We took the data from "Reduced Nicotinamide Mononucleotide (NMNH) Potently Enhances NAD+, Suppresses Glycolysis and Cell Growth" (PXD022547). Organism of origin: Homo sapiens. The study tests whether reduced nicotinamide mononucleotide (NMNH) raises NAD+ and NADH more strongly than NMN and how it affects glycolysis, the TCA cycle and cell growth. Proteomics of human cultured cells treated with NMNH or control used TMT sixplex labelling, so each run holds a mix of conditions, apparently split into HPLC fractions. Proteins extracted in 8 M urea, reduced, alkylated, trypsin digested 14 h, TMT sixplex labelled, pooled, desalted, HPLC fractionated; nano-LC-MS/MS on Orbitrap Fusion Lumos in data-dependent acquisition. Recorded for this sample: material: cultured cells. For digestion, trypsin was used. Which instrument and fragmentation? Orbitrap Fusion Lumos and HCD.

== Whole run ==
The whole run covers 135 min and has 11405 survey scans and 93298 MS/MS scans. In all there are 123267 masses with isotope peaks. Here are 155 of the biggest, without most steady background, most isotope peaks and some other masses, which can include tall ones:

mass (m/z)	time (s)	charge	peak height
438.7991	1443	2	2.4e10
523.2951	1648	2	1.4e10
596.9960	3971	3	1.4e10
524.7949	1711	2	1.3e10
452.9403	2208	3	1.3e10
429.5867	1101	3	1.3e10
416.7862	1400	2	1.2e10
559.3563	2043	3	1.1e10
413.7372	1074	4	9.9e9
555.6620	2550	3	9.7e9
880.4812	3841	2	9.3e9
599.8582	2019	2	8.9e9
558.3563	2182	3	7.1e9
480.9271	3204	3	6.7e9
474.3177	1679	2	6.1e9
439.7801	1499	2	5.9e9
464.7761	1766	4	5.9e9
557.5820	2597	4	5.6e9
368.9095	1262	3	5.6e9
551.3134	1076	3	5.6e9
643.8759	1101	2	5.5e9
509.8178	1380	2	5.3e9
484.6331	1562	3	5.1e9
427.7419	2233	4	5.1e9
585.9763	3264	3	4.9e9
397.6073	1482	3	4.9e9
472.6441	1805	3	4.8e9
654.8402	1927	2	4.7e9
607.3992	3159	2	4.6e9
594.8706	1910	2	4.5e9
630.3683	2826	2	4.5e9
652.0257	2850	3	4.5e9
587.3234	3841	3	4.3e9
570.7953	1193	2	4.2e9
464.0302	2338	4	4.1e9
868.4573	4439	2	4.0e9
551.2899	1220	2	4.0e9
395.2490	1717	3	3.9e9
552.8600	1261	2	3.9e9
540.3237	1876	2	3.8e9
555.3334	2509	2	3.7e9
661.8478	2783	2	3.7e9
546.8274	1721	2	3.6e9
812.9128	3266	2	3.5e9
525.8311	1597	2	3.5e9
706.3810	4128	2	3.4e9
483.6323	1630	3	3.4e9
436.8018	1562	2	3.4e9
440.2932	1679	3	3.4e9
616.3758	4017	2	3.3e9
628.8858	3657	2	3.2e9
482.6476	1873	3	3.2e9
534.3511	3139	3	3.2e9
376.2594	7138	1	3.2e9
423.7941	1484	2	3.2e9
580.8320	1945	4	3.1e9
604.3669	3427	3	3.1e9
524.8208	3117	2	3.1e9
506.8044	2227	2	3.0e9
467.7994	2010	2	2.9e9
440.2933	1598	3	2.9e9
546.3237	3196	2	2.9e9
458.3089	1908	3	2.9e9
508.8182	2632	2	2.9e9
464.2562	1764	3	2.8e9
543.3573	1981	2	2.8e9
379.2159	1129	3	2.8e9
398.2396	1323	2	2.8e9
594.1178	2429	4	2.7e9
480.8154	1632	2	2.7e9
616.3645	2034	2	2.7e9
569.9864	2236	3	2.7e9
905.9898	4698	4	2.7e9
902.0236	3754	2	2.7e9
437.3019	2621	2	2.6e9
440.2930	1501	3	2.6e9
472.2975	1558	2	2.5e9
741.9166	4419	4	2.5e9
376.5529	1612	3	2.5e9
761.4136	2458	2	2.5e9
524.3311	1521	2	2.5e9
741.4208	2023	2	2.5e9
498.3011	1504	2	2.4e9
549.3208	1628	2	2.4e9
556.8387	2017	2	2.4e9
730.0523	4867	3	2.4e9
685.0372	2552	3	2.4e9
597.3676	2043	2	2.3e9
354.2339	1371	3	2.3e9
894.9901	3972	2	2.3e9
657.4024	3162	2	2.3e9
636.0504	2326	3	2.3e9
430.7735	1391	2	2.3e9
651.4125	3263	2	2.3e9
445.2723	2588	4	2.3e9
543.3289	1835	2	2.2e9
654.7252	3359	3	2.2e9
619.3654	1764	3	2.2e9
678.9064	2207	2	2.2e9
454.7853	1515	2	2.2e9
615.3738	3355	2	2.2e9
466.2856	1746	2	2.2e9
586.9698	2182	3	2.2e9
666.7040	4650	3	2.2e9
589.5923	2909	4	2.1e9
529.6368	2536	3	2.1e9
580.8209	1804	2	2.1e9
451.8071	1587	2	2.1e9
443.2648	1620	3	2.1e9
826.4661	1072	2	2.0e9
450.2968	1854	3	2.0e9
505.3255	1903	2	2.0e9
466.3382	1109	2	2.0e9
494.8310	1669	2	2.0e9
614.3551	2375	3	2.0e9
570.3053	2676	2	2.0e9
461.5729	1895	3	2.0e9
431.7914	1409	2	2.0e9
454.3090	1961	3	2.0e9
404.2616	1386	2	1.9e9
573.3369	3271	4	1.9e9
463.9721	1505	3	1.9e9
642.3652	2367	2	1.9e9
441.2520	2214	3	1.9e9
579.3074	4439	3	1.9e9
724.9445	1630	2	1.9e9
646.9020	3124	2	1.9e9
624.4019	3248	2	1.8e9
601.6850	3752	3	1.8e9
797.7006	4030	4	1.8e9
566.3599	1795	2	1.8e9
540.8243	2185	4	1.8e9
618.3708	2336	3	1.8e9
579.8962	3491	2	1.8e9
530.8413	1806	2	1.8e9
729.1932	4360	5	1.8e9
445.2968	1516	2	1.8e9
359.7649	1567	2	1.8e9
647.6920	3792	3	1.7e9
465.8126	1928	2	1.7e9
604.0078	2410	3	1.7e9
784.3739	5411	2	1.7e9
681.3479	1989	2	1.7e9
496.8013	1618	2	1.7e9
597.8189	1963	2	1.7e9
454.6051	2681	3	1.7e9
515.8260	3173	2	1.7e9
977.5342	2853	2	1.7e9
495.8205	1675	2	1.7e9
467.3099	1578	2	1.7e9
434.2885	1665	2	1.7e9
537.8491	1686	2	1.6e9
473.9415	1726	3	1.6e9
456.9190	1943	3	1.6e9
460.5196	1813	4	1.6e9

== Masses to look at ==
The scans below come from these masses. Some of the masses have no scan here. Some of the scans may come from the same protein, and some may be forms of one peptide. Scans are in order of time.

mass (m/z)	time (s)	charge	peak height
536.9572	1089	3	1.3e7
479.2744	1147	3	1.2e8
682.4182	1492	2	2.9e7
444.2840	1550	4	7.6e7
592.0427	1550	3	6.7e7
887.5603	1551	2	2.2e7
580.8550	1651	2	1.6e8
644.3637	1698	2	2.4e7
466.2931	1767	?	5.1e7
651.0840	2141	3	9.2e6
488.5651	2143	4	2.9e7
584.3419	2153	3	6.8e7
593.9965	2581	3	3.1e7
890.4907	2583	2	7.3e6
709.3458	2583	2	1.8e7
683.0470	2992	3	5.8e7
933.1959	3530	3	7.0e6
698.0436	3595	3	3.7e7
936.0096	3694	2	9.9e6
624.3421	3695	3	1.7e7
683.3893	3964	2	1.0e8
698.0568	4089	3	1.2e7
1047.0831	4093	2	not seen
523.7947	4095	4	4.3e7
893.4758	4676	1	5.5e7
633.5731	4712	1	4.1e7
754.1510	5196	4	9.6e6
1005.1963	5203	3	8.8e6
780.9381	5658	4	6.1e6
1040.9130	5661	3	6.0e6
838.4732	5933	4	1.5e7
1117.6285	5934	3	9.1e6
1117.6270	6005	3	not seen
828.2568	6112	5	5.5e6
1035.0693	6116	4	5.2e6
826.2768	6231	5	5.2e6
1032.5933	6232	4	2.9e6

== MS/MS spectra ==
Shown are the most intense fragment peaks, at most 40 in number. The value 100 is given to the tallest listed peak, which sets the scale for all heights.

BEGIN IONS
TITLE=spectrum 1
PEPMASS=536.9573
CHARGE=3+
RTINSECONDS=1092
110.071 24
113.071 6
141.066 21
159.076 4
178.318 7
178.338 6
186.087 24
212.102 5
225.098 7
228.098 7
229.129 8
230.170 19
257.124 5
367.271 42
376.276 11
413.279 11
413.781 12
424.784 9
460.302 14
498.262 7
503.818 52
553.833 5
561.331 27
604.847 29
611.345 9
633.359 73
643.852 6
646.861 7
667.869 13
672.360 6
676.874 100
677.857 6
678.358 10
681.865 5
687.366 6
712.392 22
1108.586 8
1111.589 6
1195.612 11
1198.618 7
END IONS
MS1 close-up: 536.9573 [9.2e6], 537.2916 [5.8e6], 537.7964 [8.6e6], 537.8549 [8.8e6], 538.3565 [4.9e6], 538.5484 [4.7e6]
Fragment matches:
y1	376.28
y2(2+)	367.27
y3(2+)	424.78
y4(2+)	460.30
y5(2+)	503.82
y6(2+)	561.33
y7(2+)	604.85
y8(2+)	633.36
y9(2+)	676.87
y10(2+)	712.39
b3	186.09
b4	257.12
y9-H2O(2+)	667.87
a4	229.13
internal-AS-H2O	141.07
internal-AS	159.08
tag ion	230.17
Potential peptides:
1. GGAASGSDSADK[TMT6plex]K[TMT6plex]	99%
Source protein: Peptidyl-prolyl cis-trans isomerase NIMA-interacting 4 (PIN4, Q9Y237)

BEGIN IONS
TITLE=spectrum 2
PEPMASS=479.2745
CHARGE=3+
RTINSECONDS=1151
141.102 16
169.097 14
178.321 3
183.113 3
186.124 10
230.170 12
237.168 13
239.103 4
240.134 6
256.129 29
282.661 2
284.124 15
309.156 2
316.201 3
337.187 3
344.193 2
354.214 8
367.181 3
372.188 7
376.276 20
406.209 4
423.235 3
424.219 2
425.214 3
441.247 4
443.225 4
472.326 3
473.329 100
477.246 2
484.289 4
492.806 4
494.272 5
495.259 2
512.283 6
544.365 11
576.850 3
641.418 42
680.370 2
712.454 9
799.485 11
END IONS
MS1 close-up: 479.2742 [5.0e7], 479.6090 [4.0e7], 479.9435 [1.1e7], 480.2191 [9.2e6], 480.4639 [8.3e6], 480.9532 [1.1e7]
Fragment matches: no assignments
Potential peptides: unassigned

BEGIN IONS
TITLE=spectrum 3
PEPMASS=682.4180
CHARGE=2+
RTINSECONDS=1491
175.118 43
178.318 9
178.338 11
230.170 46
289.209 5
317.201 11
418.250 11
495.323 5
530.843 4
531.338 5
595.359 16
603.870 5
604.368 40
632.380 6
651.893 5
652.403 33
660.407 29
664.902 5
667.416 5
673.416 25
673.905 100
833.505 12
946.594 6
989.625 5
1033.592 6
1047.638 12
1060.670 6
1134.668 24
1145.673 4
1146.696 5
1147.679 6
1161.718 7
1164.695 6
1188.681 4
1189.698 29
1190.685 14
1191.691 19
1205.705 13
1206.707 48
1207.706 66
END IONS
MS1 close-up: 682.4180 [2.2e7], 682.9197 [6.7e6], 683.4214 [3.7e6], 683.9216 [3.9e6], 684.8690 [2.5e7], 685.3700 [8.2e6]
Fragment matches:
y1	175.12
y5	833.51
y6	946.59
y7	1047.64
b1	317.20
b2	418.25
b3	531.34
b4	632.38
b5	989.63
b5(2+)	495.32
b6	1060.67
b6(2+)	530.84
b7	1189.70
b7(2+)	595.36
a1	289.21
a7	1161.72
precursor-H2O(2+)	673.42
precursor-NH3(2+)	673.91
tag ion	230.17
Potential peptides:
1. [TMT6plex]-STLTK[TMT6plex]AER	99%
Source protein: Nucleolar transcription factor 1 (UBTF, P17480)

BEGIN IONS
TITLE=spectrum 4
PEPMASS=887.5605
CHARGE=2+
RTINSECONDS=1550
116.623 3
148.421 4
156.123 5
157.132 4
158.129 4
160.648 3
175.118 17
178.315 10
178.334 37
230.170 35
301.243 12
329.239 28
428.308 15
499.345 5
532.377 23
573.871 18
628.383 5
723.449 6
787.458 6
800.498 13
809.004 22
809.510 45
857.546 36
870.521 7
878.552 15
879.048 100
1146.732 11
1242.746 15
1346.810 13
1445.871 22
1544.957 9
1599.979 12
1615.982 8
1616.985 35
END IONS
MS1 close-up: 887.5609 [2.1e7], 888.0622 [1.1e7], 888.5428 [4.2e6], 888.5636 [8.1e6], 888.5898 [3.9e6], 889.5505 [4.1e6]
Fragment matches:
y1	175.12
y2	532.38
y5	1146.73
y5(2+)	573.87
y7	1346.81
y8	1445.87
y8(2+)	723.45
b1	329.24
b2	428.31
b3	499.35
b4	628.38
b7	1242.75
b8	1599.98
b8(2+)	800.50
a1	301.24
precursor-H2O(2+)	878.55
precursor-NH3(2+)	879.05
tag ion	230.17
Potential peptides:
1. [TMT6plex]-VVAEK[TMT6plex]QEK[TMT6plex]R	99%
Source protein: Putative RNA-binding protein Luc7-like 2 (LUC7L2, Q9Y383)

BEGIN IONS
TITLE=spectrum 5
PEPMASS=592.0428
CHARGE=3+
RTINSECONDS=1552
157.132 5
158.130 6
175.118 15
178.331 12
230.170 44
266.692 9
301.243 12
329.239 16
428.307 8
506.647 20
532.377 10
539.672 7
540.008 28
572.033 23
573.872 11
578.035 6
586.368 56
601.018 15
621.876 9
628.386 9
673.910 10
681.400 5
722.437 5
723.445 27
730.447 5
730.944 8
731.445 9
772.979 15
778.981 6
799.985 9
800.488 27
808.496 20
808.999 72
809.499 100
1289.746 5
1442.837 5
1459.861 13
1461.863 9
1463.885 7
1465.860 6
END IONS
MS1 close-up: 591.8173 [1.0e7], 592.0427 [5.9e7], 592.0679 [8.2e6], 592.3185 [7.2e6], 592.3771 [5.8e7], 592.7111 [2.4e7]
The same neutral mass as scan 4, in a different charge state and at about the same time. The peaks in common include scan 4's b1, b2, b4, y1, y2, y5(2+) and y8(2+).
Fragment matches:
y1	175.12
y2	532.38
y2(2+)	266.69
y5(2+)	573.87
y7(2+)	673.91
y8(2+)	723.45
b1	329.24
b2	428.31
b4	628.39
b7(2+)	621.88
a1	301.24
precursor-NH3(3+)	586.37
tag ion	230.17
Potential peptides:
1. [TMT6plex]-VVAEK[TMT6plex]QEK[TMT6plex]R	99%
Source protein: Putative RNA-binding protein Luc7-like 2 (LUC7L2, Q9Y383)

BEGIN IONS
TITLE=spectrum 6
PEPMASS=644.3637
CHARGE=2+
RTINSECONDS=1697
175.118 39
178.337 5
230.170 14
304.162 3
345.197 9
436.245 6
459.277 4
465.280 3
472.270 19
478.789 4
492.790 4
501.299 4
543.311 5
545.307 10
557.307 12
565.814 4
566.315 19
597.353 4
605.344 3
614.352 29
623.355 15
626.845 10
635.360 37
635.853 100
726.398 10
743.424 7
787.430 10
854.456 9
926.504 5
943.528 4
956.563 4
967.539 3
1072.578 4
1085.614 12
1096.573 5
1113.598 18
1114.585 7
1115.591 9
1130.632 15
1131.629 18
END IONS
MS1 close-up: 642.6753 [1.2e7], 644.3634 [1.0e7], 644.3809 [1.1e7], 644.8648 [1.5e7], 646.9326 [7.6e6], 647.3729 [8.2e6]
Fragment matches:
y1	175.12
y2	304.16
y4	545.31
y6	787.43
y7	943.53
y7(2+)	472.27
b1	345.20
b2	501.30
b4	743.42
b5(2+)	436.25
b6(2+)	492.79
b7	1113.60
b7(2+)	557.31
y7-NH3	926.50
b3-NH3	597.35
b4-NH3	726.40
b5-NH3	854.46
b6-NH3	967.54
b7-NH3	1096.57
a7	1085.61
precursor-H2O(2+)	635.36
precursor-NH3(2+)	635.85
tag ion	230.17
Potential peptides:
1. [TMT6plex]-DRLEQLER	99%
Source protein: Cyclin-dependent kinase 11A (CDK11A, Q9UQ88) (or a close relative)

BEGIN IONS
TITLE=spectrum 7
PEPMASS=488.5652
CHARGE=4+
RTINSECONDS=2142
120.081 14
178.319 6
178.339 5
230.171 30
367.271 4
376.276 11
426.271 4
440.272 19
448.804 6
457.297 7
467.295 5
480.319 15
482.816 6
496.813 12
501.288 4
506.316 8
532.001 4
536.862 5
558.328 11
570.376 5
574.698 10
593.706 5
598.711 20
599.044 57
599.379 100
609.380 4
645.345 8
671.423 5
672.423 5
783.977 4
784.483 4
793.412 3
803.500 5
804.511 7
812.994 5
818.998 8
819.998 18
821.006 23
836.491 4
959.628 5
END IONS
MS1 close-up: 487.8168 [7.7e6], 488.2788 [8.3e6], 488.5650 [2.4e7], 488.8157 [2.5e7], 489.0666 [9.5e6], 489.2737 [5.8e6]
Fragment matches:
y1	376.28
y2(2+)	367.27
y4	959.63
y4(2+)	480.32
y5(2+)	536.86
b3(2+)	440.27
b4(2+)	496.81
tag ion	230.17
Potential peptides:
1. [TMT6plex]-YK[TMT6plex]ELPEK[TMT6plex]K[TMT6plex]	90%
Source protein: Nucleolar transcription factor 1 (UBTF, P17480)

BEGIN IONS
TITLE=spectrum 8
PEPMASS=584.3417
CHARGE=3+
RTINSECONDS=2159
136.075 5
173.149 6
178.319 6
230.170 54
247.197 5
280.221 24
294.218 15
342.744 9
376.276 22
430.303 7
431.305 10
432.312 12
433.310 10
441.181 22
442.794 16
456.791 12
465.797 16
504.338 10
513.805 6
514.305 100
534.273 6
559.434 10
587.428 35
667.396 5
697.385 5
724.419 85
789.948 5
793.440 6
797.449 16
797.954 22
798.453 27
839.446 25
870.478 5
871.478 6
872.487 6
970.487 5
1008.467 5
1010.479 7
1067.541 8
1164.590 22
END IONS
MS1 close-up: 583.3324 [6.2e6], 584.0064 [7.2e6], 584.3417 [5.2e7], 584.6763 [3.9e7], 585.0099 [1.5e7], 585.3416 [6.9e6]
Fragment matches:
y1	376.28
y2	504.34
y3	667.40
y4	724.42
y5	839.45
y6	970.49
y7	1067.54
y7(2+)	534.27
y8	1164.59
b1	587.43
b1(2+)	294.22
b2(2+)	342.74
b4(2+)	456.79
b5(2+)	514.31
a1	559.43
internal-PPMN[Deamidated]	441.18
immonium Y	136.08
tag ion	230.17
Potential peptides:
1. [TMT6plex]-K[TMT6plex]PPMN[Deamidated]GYQK[TMT6plex]	99%
Source protein: Nucleolar transcription factor 1 (UBTF, P17480) (or a close relative)

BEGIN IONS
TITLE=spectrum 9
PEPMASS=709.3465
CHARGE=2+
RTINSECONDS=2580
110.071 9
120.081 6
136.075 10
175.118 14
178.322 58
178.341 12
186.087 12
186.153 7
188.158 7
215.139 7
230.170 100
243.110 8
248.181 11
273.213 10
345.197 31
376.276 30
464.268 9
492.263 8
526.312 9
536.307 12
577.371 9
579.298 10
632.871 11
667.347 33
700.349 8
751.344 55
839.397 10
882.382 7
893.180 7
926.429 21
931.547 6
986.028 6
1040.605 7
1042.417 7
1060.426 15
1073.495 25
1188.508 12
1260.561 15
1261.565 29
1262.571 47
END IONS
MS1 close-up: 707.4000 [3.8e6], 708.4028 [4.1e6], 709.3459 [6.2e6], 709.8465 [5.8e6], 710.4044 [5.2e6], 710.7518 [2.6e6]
Fragment matches:
y1	376.28
y2	536.31
y3	667.35
y5	839.40
y6	926.43
y7	1073.50
b1	345.20
b2	492.26
b3	579.30
b5	751.34
b6	882.38
b7	1042.42
a2	464.27
immonium F	120.08
tag ion	230.17
Potential peptides:
1. [TMT6plex]-DFSGDMC[Carbamidomethyl]K[TMT6plex]	99%
Source protein: Nucleolar transcription factor 1 (UBTF, P17480)

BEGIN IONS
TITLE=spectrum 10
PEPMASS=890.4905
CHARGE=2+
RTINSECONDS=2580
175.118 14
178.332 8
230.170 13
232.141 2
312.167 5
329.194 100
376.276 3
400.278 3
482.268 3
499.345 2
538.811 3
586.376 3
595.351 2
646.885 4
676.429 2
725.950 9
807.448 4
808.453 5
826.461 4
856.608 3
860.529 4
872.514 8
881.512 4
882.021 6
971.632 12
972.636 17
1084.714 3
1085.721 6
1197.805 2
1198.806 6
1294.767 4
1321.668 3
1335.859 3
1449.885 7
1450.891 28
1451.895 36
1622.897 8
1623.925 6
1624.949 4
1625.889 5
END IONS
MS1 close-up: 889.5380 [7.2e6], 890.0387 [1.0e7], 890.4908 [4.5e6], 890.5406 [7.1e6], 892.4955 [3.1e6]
Fragment matches:
y1	175.12
y2	232.14
y11	1321.67
b5	826.46
b6(2+)	482.27
b7(2+)	538.81
b8(2+)	595.35
b5-H2O	808.45
tag ion	230.17
Potential peptides:
1. TK[TMT6plex]FGYHIIMVEGR	85%
2. none of these	15%
Source protein: Peptidyl-prolyl cis-trans isomerase NIMA-interacting 4 (PIN4, Q9Y237)

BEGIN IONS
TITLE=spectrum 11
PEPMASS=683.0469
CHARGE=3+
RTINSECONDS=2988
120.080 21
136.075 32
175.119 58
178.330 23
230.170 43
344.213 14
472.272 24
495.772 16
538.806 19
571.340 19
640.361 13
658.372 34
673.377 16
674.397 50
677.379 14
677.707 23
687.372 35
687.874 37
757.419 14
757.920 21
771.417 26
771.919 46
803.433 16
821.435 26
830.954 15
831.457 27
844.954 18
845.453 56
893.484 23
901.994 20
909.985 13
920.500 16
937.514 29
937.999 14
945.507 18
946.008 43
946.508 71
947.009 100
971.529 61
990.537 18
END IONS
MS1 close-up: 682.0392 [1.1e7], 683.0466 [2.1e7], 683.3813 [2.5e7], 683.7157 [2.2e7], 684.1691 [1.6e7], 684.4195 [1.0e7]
Fragment matches:
y1	175.12
y6	674.40
y7	803.43
y9	971.53
b1	344.21
b2	472.27
b3	571.34
b4	658.37
b5	821.44
b6	920.50
b7(2+)	538.81
b10(2+)	687.37
b12(2+)	771.42
b13(2+)	844.95
b4-H2O	640.36
immonium F	120.08
immonium Y	136.08
tag ion	230.17
b10(2+) isotope	687.87
b12(2+) isotope	771.92
Potential peptides:
1. [TMT6plex]-NQVSYVRPAEPAFLAR	99%
Source protein: Uncharacterized protein KIAA1143 (KIAA1143, Q96AT1)

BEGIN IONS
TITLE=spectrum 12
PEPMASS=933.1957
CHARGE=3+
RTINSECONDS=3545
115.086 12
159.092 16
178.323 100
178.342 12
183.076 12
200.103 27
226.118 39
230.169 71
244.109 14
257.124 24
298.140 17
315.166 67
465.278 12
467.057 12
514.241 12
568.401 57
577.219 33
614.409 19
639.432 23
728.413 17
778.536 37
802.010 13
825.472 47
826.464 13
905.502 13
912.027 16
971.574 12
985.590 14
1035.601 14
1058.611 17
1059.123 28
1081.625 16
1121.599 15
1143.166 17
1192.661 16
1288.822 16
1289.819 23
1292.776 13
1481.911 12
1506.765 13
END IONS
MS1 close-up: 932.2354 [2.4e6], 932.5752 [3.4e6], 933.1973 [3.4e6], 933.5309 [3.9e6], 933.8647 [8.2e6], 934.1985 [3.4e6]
Fragment matches:
y3	315.17
b2	200.10
b3	257.12
b5	514.24
b8	1081.63
b16(2+)	1058.61
y3-NH3	298.14
b2-NH3	183.08
internal-PLK[TMT6plex]	568.40
internal-PSAK[TMT6plex]D	728.41
internal-PLK[TMT6plex]PL	778.54
immonium W	159.09
tag ion	230.17
Potential peptides:
1. AQGWAPLK[TMT6plex]PLPPSAK[TMT6plex]DPAQAPQA	90%
Source protein: Copine-1 (CPNE1, Q99829)

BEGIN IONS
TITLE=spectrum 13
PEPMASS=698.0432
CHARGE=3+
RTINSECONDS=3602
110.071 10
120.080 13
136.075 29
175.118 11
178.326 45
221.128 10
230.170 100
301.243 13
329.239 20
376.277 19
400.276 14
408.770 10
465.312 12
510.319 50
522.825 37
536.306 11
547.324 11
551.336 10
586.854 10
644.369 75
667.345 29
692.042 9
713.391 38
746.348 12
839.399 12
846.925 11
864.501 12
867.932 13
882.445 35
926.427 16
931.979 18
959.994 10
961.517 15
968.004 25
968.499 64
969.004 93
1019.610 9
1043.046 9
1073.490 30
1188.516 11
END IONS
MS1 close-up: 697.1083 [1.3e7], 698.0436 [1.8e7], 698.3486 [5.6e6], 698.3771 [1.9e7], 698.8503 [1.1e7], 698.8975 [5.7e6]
Relative to scan 9, the neutral mass is about 674.43 Da heavier. Recurring here: scan 9's y1, y2, y3, y5, y6 and y7.
Fragment matches:
y1	376.28
y2	536.31
y3	667.35
y5	839.40
y6	926.43
y7	1073.49
y8	1188.52
y10(2+)	846.93
y11(2+)	882.45
b1	329.24
b2	400.28
b5(2+)	510.32
b9(2+)	713.39
a1	301.24
precursor-H2O(3+)	692.04
immonium F	120.08
tag ion	230.17
Potential peptides:
1. [TMT6plex]-VAFK[TMT6plex]DFSGDMC[Carbamidomethyl]K[TMT6plex]	99%
Source protein: Nucleolar transcription factor 1 (UBTF, P17480)

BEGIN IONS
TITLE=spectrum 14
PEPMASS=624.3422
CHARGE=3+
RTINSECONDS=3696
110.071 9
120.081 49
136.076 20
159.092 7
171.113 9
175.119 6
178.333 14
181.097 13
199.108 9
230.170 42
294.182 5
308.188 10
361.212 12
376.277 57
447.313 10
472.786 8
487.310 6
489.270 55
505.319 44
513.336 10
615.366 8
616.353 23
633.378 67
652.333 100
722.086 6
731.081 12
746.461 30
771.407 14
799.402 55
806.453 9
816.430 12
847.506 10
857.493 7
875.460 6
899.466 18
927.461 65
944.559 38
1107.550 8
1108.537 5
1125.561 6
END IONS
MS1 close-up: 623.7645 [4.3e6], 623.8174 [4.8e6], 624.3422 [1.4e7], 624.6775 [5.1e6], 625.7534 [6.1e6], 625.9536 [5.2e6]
Fragment matches:
y1	376.28
y2	505.32
y3	633.38
y4	746.46
y5	847.51
y6	944.56
y6(2+)	472.79
b1	361.21
b2	489.27
b3	652.33
b4	799.40
b5	927.46
b7	1125.56
y2-H2O	487.31
y3-H2O	615.37
y3-NH3	616.35
y3-H2O(2+)	308.19
b7-H2O	1107.55
b7-NH3	1108.54
a4	771.41
a5	899.47
internal-PT-CO	171.11
internal-PT-H2O	181.10
internal-PT	199.11
immonium F	120.08
immonium Y	136.08
tag ion	230.17
Potential peptides:
1. [TMT6plex]-MQYFQPTIQEK[TMT6plex]	99%
Source protein: 5'-3' exoribonuclease 1 (XRN1, Q8IZH2)

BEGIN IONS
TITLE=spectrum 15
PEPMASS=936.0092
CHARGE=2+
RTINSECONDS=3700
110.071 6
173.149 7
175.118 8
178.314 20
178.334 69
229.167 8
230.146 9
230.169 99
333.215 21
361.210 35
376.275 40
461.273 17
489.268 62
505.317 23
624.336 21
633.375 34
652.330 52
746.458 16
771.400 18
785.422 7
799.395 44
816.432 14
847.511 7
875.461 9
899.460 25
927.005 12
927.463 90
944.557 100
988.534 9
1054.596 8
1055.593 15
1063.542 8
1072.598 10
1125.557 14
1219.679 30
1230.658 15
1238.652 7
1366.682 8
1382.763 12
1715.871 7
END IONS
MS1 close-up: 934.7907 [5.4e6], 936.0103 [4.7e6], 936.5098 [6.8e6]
The same neutral mass as scan 14, in a different charge state and at about the same time. The peaks in common include that scan's b5, b7, y1, y2, y3, y4, y5 and y6.
Fragment matches:
y1	376.28
y2	505.32
y3	633.38
y4	746.46
y5	847.51
y6	944.56
y8	1219.68
y9	1382.76
b1	361.21
b2	489.27
b3	652.33
b4	799.40
b5	927.46
b7	1125.56
b8	1238.65
b9	1366.68
y7-H2O	1054.60
y7-NH3	1055.59
a1	333.22
a2	461.27
a3	624.34
a4	771.40
a5	899.46
precursor-H2O(2+)	927.01
tag ion	230.17
Potential peptides:
1. [TMT6plex]-MQYFQPTIQEK[TMT6plex]	99%
Source protein: 5'-3' exoribonuclease 1 (XRN1, Q8IZH2)

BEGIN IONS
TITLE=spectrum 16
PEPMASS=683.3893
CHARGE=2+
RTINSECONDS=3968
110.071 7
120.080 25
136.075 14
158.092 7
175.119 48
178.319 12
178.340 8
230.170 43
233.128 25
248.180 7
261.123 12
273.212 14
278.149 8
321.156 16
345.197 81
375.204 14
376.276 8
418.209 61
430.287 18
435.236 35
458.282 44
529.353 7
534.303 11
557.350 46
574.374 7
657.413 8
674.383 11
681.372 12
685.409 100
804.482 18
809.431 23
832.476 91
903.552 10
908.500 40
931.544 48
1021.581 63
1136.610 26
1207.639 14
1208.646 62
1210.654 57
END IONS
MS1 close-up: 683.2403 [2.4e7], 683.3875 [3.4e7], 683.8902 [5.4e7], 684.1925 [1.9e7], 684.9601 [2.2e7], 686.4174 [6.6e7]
Fragment matches:
y1	175.12
y3	435.24
y4	534.30
y5	681.37
y6	809.43
y7	908.50
y8	1021.58
b1	345.20
b2	458.28
b3	557.35
b4	685.41
b5	832.48
b6	931.54
y1-NH3	158.09
y2-NH3	321.16
y3-NH3	418.21
a2	430.29
a3	529.35
a4	657.41
a5	804.48
a6	903.55
precursor-H2O(2+)	674.38
internal-PY-CO	233.13
internal-PY	261.12
internal-VQF	375.20
immonium F	120.08
immonium Y	136.08
tag ion	230.17
Potential peptides:
1. [TMT6plex]-DIVQFVPYR	99%
Source protein: Copine-1 (CPNE1, Q99829)

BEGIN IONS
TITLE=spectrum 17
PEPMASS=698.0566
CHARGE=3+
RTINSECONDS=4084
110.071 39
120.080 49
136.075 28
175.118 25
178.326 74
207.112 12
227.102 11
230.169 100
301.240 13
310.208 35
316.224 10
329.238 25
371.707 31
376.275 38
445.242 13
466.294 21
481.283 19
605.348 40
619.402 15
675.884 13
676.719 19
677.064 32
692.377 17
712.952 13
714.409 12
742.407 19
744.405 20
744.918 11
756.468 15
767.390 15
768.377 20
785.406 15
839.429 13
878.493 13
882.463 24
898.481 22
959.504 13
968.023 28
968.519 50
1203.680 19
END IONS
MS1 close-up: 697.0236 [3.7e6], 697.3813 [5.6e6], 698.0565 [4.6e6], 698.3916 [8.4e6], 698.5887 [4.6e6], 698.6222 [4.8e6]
Fragment matches:
y1	175.12
y3	619.40
y3(2+)	310.21
y6(2+)	481.28
y8	1203.68
y9(2+)	675.88
y10(2+)	744.41
y12(2+)	882.46
b1	329.24
b3	605.35
b4	742.41
b4(2+)	371.71
b5(2+)	445.24
a1	301.24
a4	714.41
precursor-NH3(3+)	692.38
immonium H	110.07
immonium F	120.08
tag ion	230.17
Potential peptides:
1. [TMT6plex]-VFEHFLENLDK[TMT6plex]SR	99%
Source protein: DNA primase small subunit (PRIM1, P49642)

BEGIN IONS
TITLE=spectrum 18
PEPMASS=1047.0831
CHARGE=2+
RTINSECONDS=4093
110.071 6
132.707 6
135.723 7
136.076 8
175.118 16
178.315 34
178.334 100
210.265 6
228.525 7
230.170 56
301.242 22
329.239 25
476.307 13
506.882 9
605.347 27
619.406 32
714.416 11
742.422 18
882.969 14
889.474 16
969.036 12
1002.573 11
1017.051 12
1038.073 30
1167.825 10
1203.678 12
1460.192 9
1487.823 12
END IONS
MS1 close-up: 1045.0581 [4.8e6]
Fragment matches:
y1	175.12
y3	619.41
y8	1203.68
y10	1487.82
b1	329.24
b2	476.31
b3	605.35
b4	742.42
b5	889.47
b6	1002.57
a1	301.24
a4	714.42
precursor-NH3(2+)	1038.07
immonium H	110.07
tag ion	230.17
Potential peptides:
1. [TMT6plex]-VFEHFLENLDK[TMT6plex]SR with an M+1 precursor	99%
Source protein: DNA primase small subunit (PRIM1, P49642)

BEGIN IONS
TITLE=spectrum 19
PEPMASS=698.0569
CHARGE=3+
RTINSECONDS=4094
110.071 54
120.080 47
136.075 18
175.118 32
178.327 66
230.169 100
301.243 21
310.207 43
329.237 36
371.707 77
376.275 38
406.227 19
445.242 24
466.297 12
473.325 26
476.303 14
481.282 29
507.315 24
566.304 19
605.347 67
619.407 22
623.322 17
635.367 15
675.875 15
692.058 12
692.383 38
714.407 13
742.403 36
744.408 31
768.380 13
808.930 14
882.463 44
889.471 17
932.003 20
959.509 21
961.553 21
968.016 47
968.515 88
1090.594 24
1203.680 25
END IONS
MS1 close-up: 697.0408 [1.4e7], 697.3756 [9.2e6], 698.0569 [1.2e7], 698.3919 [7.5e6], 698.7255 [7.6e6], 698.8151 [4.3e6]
Same precursor as scan 17 and at about the same time. Shared peaks include scan 17's y1, y3, y3(2+), y6(2+), y8, y9(2+), y10(2+) and y12(2+).
Fragment matches:
y1	175.12
y3	619.41
y3(2+)	310.21
y6	961.55
y6(2+)	481.28
y7	1090.59
y8	1203.68
y9(2+)	675.88
y10(2+)	744.41
y11(2+)	808.93
y12(2+)	882.46
b1	329.24
b2	476.30
b3	605.35
b4	742.40
b4(2+)	371.71
b5	889.47
b5(2+)	445.24
b7(2+)	566.30
b8(2+)	623.32
b12(2+)	959.51
a1	301.24
a4	714.41
precursor-H2O(3+)	692.06
precursor-NH3(3+)	692.38
immonium H	110.07
immonium F	120.08
tag ion	230.17
Potential peptides:
1. [TMT6plex]-VFEHFLENLDK[TMT6plex]SR	99%
Source protein: DNA primase small subunit (PRIM1, P49642)

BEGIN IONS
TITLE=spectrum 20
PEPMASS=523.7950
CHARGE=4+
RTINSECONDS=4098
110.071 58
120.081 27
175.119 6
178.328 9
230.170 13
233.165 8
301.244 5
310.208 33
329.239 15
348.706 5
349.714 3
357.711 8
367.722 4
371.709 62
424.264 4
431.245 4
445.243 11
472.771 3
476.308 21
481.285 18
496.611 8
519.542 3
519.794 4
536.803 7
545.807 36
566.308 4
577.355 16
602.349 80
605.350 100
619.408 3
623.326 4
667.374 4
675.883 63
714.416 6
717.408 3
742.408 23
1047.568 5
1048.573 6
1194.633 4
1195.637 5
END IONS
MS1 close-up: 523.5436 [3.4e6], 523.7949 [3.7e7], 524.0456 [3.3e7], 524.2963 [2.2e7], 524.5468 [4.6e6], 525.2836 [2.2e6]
The same neutral mass as scan 19, in a different charge state and at about the same time. Shared peaks include that scan's b5(2+), b7(2+), b8(2+), y1, y3, y3(2+), y6(2+) and y9(2+).
Fragment matches:
y1	175.12
y3	619.41
y3(2+)	310.21
y4(2+)	367.72
y5(2+)	424.26
y6(2+)	481.29
y7(2+)	545.81
y8(2+)	602.35
y9(2+)	675.88
y10(3+)	496.61
b1	329.24
b2	476.31
b3	605.35
b4	742.41
b4(2+)	371.71
b5(2+)	445.24
b7(2+)	566.31
b8(2+)	623.33
y4-NH3	717.41
y6-NH3(2+)	472.77
y7-H2O(2+)	536.80
y9-NH3(2+)	667.37
a1	301.24
a3	577.36
a4	714.42
precursor-NH3(4+)	519.54
immonium H	110.07
immonium F	120.08
tag ion	230.17
precursor-NH3(4+) isotope	519.79
Potential peptides:
1. [TMT6plex]-VFEHFLENLDK[TMT6plex]SR	99%
Source protein: DNA primase small subunit (PRIM1, P49642)

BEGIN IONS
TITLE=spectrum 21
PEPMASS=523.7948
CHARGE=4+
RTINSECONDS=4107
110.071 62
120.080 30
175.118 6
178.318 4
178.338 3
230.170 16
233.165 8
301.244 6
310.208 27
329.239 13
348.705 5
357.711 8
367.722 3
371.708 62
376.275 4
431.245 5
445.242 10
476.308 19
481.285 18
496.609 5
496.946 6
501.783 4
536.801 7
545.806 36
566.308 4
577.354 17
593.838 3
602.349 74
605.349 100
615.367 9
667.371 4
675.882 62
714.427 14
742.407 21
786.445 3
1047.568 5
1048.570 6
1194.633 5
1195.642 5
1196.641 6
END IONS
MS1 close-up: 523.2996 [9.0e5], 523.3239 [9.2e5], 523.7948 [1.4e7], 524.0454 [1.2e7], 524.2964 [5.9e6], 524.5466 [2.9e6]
The same precursor as scan 20 and at about the same time. The peaks in common include scan 20's y1, y3(2+), y4(2+), y6(2+), y7(2+), y8(2+), y9(2+) and y10(3+).
Fragment matches:
y1	175.12
y3(2+)	310.21
y4(2+)	367.72
y6(2+)	481.29
y7(2+)	545.81
y8(2+)	602.35
y9(2+)	675.88
y10(3+)	496.61
b1	329.24
b2	476.31
b3	605.35
b4	742.41
b4(2+)	371.71
b5(2+)	445.24
b6(2+)	501.78
b7(2+)	566.31
y7-H2O(2+)	536.80
y8-NH3(2+)	593.84
y9-NH3(2+)	667.37
a1	301.24
a3	577.35
immonium H	110.07
immonium F	120.08
tag ion	230.17
y10(3+) isotope	496.95
Potential peptides:
1. [TMT6plex]-VFEHFLENLDK[TMT6plex]SR	99%
Source protein: DNA primase small subunit (PRIM1, P49642)

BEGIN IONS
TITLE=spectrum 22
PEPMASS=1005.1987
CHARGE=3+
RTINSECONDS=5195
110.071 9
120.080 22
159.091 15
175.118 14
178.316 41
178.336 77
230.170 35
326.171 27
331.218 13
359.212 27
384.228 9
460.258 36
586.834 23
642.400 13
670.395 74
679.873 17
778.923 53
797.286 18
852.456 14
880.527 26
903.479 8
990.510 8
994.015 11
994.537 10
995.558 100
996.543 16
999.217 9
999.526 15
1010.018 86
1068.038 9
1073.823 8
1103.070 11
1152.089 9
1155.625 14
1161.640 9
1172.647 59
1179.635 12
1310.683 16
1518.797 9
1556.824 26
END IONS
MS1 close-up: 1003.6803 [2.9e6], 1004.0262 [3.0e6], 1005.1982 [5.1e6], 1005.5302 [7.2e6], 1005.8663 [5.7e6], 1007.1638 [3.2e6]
Fragment matches:
y1	175.12
y8	1172.65
y8(2+)	586.83
y9(2+)	679.87
y11	1556.82
y11(2+)	778.92
y12(2+)	852.46
y15(2+)	1010.02
b1	359.21
b2	460.26
b4	670.40
b6	880.53
b7	995.56
b9	1179.64
b10	1310.68
y8-NH3	1155.63
b9-H2O	1161.64
a1	331.22
a4	642.40
precursor-NH3(3+)	999.53
internal-PID	326.17
immonium F	120.08
immonium W	159.09
tag ion	230.17
Potential peptides:
1. [TMT6plex]-ETPLPIDPSMFPTWPAK[TMT6plex]SEQQR	99%
Source protein: Cyclin-dependent kinase 11A (CDK11A, Q9UQ88) (or a close relative)

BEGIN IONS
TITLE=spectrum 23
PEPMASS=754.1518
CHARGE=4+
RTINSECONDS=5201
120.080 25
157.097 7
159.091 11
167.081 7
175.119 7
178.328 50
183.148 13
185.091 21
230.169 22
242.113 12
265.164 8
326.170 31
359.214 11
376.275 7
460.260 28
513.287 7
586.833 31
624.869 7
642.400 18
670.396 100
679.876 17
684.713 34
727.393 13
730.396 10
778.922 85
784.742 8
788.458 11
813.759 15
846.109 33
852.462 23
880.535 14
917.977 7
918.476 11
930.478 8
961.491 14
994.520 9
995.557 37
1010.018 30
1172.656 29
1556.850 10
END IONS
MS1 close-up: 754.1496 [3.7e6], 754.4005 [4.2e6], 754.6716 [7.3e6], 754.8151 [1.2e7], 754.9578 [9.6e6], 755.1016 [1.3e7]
The same neutral mass as scan 22, in a different charge state and at about the same time. Shared peaks include scan 22's y1, y8, y8(2+), y9(2+), y11, y11(2+), y12(2+) and y15(2+).
Fragment matches:
y1	175.12
y8	1172.66
y8(2+)	586.83
y9(2+)	679.88
y10(2+)	730.40
y11	1556.85
y11(2+)	778.92
y12(2+)	852.46
y13(2+)	917.98
y14(2+)	961.49
y15(2+)	1010.02
b1	359.21
b2	460.26
b4	670.40
b6	880.54
b7	995.56
a4	642.40
internal-PS-CO	157.10
internal-PS-H2O	167.08
internal-PS	185.09
internal-PID	326.17
immonium F	120.08
immonium W	159.09
tag ion	230.17
y13(2+) isotope	918.48
Potential peptides:
1. [TMT6plex]-ETPLPIDPSMFPTWPAK[TMT6plex]SEQQR	99%
Source protein: Cyclin-dependent kinase 11A (CDK11A, Q9UQ88) (or a close relative)

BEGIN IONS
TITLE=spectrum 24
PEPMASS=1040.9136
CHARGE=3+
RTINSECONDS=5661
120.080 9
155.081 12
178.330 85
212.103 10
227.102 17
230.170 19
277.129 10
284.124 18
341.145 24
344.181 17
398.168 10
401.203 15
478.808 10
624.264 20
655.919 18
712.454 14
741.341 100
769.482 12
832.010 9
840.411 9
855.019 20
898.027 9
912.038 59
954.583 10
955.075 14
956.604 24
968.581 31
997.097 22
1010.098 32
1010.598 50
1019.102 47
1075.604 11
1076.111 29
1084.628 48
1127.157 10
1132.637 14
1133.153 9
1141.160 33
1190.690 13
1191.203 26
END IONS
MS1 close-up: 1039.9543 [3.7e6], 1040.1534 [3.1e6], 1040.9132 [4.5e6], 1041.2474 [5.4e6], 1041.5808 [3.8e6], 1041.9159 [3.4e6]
Fragment matches:
y3	344.18
y4	401.20
y8	741.34
y9	840.41
b6	956.60
b6(2+)	478.81
b9(2+)	655.92
b10(2+)	712.45
b11(2+)	769.48
b13(2+)	855.02
b14(2+)	912.04
b15(2+)	968.58
b16(2+)	1019.10
b17(2+)	1084.63
b18(2+)	1141.16
b19(2+)	1190.69
b16-H2O(2+)	1010.10
b16-NH3(2+)	1010.60
b17-H2O(2+)	1075.60
b17-NH3(2+)	1076.11
b18-NH3(2+)	1132.64
internal-PG	155.08
internal-PGG	212.10
internal-PE	227.10
internal-EGP	284.12
internal-PGGE	341.15
internal-PGGEG	398.17
tag ion	230.17
Potential peptides:
1. RITK[TMT6plex]LDQILLNGNNITMLVPGGEGPEV	99%
Source protein: U6 snRNA-associated Sm-like protein LSm5 (LSM5, Q9Y4Y9)

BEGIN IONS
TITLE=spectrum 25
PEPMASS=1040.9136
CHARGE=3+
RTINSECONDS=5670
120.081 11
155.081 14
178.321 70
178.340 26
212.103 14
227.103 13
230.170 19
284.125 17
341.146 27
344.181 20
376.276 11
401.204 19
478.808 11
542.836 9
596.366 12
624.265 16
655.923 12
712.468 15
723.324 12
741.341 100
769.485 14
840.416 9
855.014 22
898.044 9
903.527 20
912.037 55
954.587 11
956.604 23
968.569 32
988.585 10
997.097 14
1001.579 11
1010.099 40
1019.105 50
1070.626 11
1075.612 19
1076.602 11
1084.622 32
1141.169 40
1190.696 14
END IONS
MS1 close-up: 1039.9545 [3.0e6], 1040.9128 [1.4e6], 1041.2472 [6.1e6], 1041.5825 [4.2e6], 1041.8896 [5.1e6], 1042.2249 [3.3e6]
The same precursor as scan 24 and at about the same time. The peaks in common include scan 24's b16(2+), b17(2+), b18(2+), b19(2+), y3, y4, y8 and y9.
Fragment matches:
y3	344.18
y4	401.20
y8	741.34
y9	840.42
b6	956.60
b6(2+)	478.81
b7(2+)	542.84
b9(2+)	655.92
b10(2+)	712.47
b11(2+)	769.49
b13(2+)	855.01
b14(2+)	912.04
b15(2+)	968.57
b16(2+)	1019.11
b17(2+)	1084.62
b18(2+)	1141.17
b19(2+)	1190.70
y8-H2O	723.32
b14-NH3(2+)	903.53
b16-H2O(2+)	1010.10
b17-H2O(2+)	1075.61
internal-PG	155.08
internal-PGG	212.10
internal-PE	227.10
internal-EGP	284.13
internal-PGGE	341.15
tag ion	230.17
Potential peptides:
1. RITK[TMT6plex]LDQILLNGNNITMLVPGGEGPEV	99%
Source protein: U6 snRNA-associated Sm-like protein LSm5 (LSM5, Q9Y4Y9)

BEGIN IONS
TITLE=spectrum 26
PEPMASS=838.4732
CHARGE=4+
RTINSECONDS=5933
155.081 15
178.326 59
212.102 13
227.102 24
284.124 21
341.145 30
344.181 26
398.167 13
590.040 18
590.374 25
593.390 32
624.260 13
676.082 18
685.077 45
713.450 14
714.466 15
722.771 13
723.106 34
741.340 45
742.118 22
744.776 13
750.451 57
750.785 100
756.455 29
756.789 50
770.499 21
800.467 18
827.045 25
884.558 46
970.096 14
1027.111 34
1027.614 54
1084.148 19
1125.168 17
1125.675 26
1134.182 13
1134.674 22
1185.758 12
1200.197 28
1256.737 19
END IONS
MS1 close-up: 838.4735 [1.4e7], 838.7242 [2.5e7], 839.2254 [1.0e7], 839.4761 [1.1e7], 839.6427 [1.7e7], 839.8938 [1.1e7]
Against scan 24, this peptide measures about 230.14 Da heavier. The peaks in common include scan 24's y3 and y8. Moved by the same mass, divided by the ion's charge: that scan's b11(2+) to 884.56, b13(2+) to 970.10, b14(2+) to 1027.11, b16(2+) to 1134.18.
Fragment matches:
y3	344.18
y8	741.34
b6(2+)	593.39
b9(2+)	770.50
b10(2+)	827.05
b11(2+)	884.56
b11(3+)	590.04
b13(2+)	970.10
b14(2+)	1027.11
b14(3+)	685.08
b15(3+)	722.77
b16(2+)	1134.18
b16(3+)	756.46
b16-H2O(2+)	1125.17
internal-PGG	212.10
internal-EGP	284.12
internal-PGGE	341.15
internal-PGGEG	398.17
b11(3+) isotope	590.37
b16(3+) isotope	756.79
b14(2+) isotope	1027.61
b16-H2O(2+) isotope	1125.68
b16(2+) isotope	1134.67
Potential peptides:
1. [TMT6plex]-RITK[TMT6plex]LDQILLN[Deamidated]GNNITMLVPGGEGPEV	90%
Source protein: U6 snRNA-associated Sm-like protein LSm5 (LSM5, Q9Y4Y9)

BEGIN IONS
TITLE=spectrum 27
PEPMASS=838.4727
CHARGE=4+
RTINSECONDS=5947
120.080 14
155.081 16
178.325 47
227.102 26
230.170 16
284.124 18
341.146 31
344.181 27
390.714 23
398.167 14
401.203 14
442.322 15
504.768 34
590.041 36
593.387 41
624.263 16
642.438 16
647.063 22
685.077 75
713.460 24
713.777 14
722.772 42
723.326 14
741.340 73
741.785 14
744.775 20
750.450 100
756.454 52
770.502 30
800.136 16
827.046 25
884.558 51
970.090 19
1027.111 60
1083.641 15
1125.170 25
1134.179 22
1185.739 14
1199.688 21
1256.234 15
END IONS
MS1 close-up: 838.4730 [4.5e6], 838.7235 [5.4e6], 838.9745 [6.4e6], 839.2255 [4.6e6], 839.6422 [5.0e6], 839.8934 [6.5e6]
Same precursor as scan 26 and at about the same time. Recurring here: that scan's b13(2+), b14(2+), b14(3+), b15(3+), b16(2+), b16(3+), y3 and y8.
Fragment matches:
y3	344.18
y4	401.20
y8	741.34
b6(2+)	593.39
b9(2+)	770.50
b10(2+)	827.05
b11(2+)	884.56
b11(3+)	590.04
b13(2+)	970.09
b13(3+)	647.06
b14(2+)	1027.11
b14(3+)	685.08
b15(3+)	722.77
b16(2+)	1134.18
b16(3+)	756.45
b17(2+)	1199.69
b17(3+)	800.14
b18(2+)	1256.23
y8-H2O	723.33
b16-H2O(2+)	1125.17
internal-PG	155.08
internal-PE	227.10
internal-EGP	284.12
internal-PGGE	341.15
internal-PGGEG	398.17
tag ion	230.17
Potential peptides:
1. [TMT6plex]-RITK[TMT6plex]LDQILLN[Deamidated]GNNITMLVPGGEGPEV	98%
Source protein: U6 snRNA-associated Sm-like protein LSm5 (LSM5, Q9Y4Y9)

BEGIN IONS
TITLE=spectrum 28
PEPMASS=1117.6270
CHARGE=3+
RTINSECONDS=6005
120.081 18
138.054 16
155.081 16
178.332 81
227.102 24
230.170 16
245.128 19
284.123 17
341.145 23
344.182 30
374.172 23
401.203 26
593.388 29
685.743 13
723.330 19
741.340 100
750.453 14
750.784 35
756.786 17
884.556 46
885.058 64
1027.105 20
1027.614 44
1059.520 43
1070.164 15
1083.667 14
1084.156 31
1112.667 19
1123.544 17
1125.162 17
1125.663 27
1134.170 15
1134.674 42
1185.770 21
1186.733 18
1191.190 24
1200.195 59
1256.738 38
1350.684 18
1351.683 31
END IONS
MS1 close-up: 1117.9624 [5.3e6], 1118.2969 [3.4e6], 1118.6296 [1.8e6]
Same neutral mass as scan 27, in a different charge state. The peaks in common include scan 27's b6(2+), b11(2+), b14(2+), b16(2+), y3, y4 and y8.
Fragment matches:
y3	344.18
y4	401.20
y8	741.34
b6	1185.77
b6(2+)	593.39
b11(2+)	884.56
b14(2+)	1027.11
b16(2+)	1134.17
y8-H2O	723.33
b16-H2O(2+)	1125.16
b16-NH3(2+)	1125.66
b17-NH3(2+)	1191.19
internal-EGP	284.12
internal-PGGE	341.15
tag ion	230.17
b11(2+) isotope	885.06
b14(2+) isotope	1027.61
Potential peptides:
1. [TMT6plex]-RITK[TMT6plex]LDQILLN[Deamidated]GNNITMLVPGGEGPEV	85%
2. none of these	15%
Source protein: U6 snRNA-associated Sm-like protein LSm5 (LSM5, Q9Y4Y9)

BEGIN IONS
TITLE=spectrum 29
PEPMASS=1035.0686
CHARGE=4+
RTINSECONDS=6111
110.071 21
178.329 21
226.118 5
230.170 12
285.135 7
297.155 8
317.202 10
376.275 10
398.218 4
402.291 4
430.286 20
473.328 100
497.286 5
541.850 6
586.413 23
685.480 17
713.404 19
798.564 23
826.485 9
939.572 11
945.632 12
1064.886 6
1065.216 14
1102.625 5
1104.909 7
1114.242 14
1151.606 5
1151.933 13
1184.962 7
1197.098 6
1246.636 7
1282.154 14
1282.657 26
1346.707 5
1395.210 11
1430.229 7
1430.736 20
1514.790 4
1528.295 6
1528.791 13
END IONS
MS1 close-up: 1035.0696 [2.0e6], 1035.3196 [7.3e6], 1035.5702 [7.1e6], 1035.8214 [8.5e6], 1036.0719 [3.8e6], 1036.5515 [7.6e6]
Fragment matches:
y1	376.28
y2	473.33
y3	586.41
y4	685.48
y5	798.56
y6	945.63
y7(2+)	541.85
b1	317.20
b2	430.29
b5	713.40
b6	826.49
b7	939.57
b8	1102.63
b10	1346.71
b18(2+)	1197.10
b19(2+)	1246.64
b20(2+)	1282.15
b23(2+)	1430.23
b25(2+)	1528.30
b26(3+)	1064.89
b28(3+)	1151.61
a2	402.29
internal-PQ	226.12
internal-HF	285.14
internal-APQ	297.16
internal-HFL	398.22
internal-VHFL	497.29
immonium H	110.07
tag ion	230.17
b26(3+) isotope	1065.22
b28(3+) isotope	1151.93
b20(2+) isotope	1282.66
b23(2+) isotope	1430.74
b25(2+) isotope	1528.79
Potential peptides:
1. [TMT6plex]-SLPADILYEDQQC[Carbamidomethyl]LVFRDVAPQAPVHFLVIPK[TMT6plex]	99%
Source protein: Adenosine 5'-monophosphoramidase HINT2 (HINT2, Q9BX68)

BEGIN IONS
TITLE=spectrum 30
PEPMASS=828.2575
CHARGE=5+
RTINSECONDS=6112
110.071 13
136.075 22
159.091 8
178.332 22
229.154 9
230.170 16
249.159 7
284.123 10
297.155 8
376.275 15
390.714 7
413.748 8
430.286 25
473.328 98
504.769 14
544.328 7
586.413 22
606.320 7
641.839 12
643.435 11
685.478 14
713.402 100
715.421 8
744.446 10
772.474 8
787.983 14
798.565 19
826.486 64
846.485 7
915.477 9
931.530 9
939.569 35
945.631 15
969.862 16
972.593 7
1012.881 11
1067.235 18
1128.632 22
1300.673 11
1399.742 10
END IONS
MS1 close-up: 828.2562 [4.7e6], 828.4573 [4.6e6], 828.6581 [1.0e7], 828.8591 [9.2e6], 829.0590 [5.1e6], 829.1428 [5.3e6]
Same neutral mass as scan 29, in a different charge state and at about the same time. Recurring here: that scan's b6, b7, y1, y2, y3, y4, y5 and y6.
Fragment matches:
y1	376.28
y2	473.33
y3	586.41
y4	685.48
y5	798.57
y6	945.63
y12(2+)	787.98
b2	430.29
b5	713.40
b6	826.49
b7	939.57
internal-PAD	284.12
internal-APQ	297.16
immonium H	110.07
immonium Y	136.08
tag ion	230.17
Potential peptides:
1. [TMT6plex]-SLPADILYEDQQC[Carbamidomethyl]LVFRDVAPQAPVHFLVIPK[TMT6plex]	90%
Source protein: Adenosine 5'-monophosphoramidase HINT2 (HINT2, Q9BX68)

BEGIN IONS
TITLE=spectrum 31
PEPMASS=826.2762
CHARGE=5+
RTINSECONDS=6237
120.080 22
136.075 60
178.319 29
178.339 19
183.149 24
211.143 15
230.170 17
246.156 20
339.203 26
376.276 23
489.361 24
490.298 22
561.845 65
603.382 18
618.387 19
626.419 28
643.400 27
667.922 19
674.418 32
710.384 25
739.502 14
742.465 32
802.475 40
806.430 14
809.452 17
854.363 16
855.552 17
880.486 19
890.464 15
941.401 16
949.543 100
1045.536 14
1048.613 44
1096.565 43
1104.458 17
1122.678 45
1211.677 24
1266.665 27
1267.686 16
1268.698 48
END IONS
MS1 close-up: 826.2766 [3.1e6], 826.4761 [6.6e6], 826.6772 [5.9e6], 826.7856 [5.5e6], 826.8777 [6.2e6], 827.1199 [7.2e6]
Fragment matches:
y1	376.28
y2	489.36
y3	626.42
y4	739.50
y8	1122.68
y8(2+)	561.85
y9(2+)	618.39
y10(2+)	667.92
b9	1045.54
internal-PLQ	339.20
immonium F	120.08
immonium Y	136.08
tag ion	230.17
Potential peptides:
1. LAQDPFPLYPGEVLEK[TMT6plex]DITPLQVVLPNTALHLK[TMT6plex]	90%
Source protein: Major vault protein (MVP, Q14764)

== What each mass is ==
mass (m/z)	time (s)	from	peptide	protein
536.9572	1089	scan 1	GGAASGSDSADK[TMT6plex]K[TMT6plex]	PIN4
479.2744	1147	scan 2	no label	-
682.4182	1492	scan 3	[TMT6plex]-STLTK[TMT6plex]AER	UBTF
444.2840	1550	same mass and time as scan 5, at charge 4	[TMT6plex]-VVAEK[TMT6plex]QEK[TMT6plex]R	LUC7L2
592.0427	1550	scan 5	[TMT6plex]-VVAEK[TMT6plex]QEK[TMT6plex]R	LUC7L2
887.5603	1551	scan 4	[TMT6plex]-VVAEK[TMT6plex]QEK[TMT6plex]R	LUC7L2
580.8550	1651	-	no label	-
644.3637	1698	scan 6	[TMT6plex]-DRLEQLER	CDK11A (or a close relative)
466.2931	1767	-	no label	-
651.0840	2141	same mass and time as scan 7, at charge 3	[TMT6plex]-YK[TMT6plex]ELPEK[TMT6plex]K[TMT6plex]	UBTF
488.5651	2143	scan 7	[TMT6plex]-YK[TMT6plex]ELPEK[TMT6plex]K[TMT6plex]	UBTF
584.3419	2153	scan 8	[TMT6plex]-K[TMT6plex]PPMN[Deamidated]GYQK[TMT6plex]	UBTF (or a close relative)
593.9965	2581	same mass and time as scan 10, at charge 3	TK[TMT6plex]FGYHIIMVEGR	PIN4
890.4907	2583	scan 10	TK[TMT6plex]FGYHIIMVEGR	PIN4
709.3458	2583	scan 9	[TMT6plex]-DFSGDMC[Carbamidomethyl]K[TMT6plex]	UBTF
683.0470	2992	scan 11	[TMT6plex]-NQVSYVRPAEPAFLAR	KIAA1143
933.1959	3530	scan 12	AQGWAPLK[TMT6plex]PLPPSAK[TMT6plex]DPAQAPQA	CPNE1
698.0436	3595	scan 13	[TMT6plex]-VAFK[TMT6plex]DFSGDMC[Carbamidomethyl]K[TMT6plex]	UBTF
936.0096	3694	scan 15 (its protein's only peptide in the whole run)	[TMT6plex]-MQYFQPTIQEK[TMT6plex]	XRN1 (rests on one peptide)
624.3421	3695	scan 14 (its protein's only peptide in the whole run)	[TMT6plex]-MQYFQPTIQEK[TMT6plex]	XRN1 (rests on one peptide)
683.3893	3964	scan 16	[TMT6plex]-DIVQFVPYR	CPNE1
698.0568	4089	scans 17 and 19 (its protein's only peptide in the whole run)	[TMT6plex]-VFEHFLENLDK[TMT6plex]SR	PRIM1 (rests on one peptide)
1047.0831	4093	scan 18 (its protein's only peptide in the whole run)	[TMT6plex]-VFEHFLENLDK[TMT6plex]SR with an M+1 precursor	PRIM1 (rests on one peptide)
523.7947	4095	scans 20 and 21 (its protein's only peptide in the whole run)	[TMT6plex]-VFEHFLENLDK[TMT6plex]SR	PRIM1 (rests on one peptide)
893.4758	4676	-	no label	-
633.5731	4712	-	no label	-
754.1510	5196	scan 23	[TMT6plex]-ETPLPIDPSMFPTWPAK[TMT6plex]SEQQR	CDK11A (or a close relative)
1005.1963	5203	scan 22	[TMT6plex]-ETPLPIDPSMFPTWPAK[TMT6plex]SEQQR	CDK11A (or a close relative)
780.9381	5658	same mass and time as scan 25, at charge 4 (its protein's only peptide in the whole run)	RITK[TMT6plex]LDQILLNGNNITMLVPGGEGPEV	LSM5 (rests on one peptide)
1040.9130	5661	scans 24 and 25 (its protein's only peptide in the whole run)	RITK[TMT6plex]LDQILLNGNNITMLVPGGEGPEV	LSM5 (rests on one peptide)
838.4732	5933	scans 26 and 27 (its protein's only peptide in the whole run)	[TMT6plex]-RITK[TMT6plex]LDQILLN[Deamidated]GNNITMLVPGGEGPEV	LSM5 (rests on one peptide)
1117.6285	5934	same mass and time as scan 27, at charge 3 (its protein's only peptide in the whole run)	[TMT6plex]-RITK[TMT6plex]LDQILLN[Deamidated]GNNITMLVPGGEGPEV	LSM5 (rests on one peptide)
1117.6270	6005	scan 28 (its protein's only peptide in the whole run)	[TMT6plex]-RITK[TMT6plex]LDQILLN[Deamidated]GNNITMLVPGGEGPEV	LSM5 (rests on one peptide)
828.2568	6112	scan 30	[TMT6plex]-SLPADILYEDQQC[Carbamidomethyl]LVFRDVAPQAPVHFLVIPK[TMT6plex]	HINT2
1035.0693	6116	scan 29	[TMT6plex]-SLPADILYEDQQC[Carbamidomethyl]LVFRDVAPQAPVHFLVIPK[TMT6plex]	HINT2
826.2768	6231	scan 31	LAQDPFPLYPGEVLEK[TMT6plex]DITPLQVVLPNTALHLK[TMT6plex]	MVP
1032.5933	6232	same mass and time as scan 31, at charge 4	LAQDPFPLYPGEVLEK[TMT6plex]DITPLQVVLPNTALHLK[TMT6plex]	MVP

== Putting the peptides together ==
- Scans 1 and 10: 2 peptides of Peptidyl-prolyl cis-trans isomerase NIMA-interacting 4 (PIN4, Q9Y237). These scans cover residues 15-27 and 118-130 of its 131 residues.
- Scans 3, 7, 8, 9 and 13: 5 peptides of Nucleolar transcription factor 1 (UBTF, P17480). These scans cover residues 58-69, 150-157, 280-287 and 569-577 of its 764 residues. 1 of the peptides could also come from a close relative.
- Scans 6, 22 and 23: 2 peptides of Cyclin-dependent kinase 11A (CDK11A, Q9UQ88). These scans cover residues 154-161 and 713-734 of its 783 residues. Each could also come from a close relative.
- Scans 12 and 16: 2 peptides of Copine-1 (CPNE1, Q99829). These scans cover residues 479-487 and 515-537 of its 537 residues.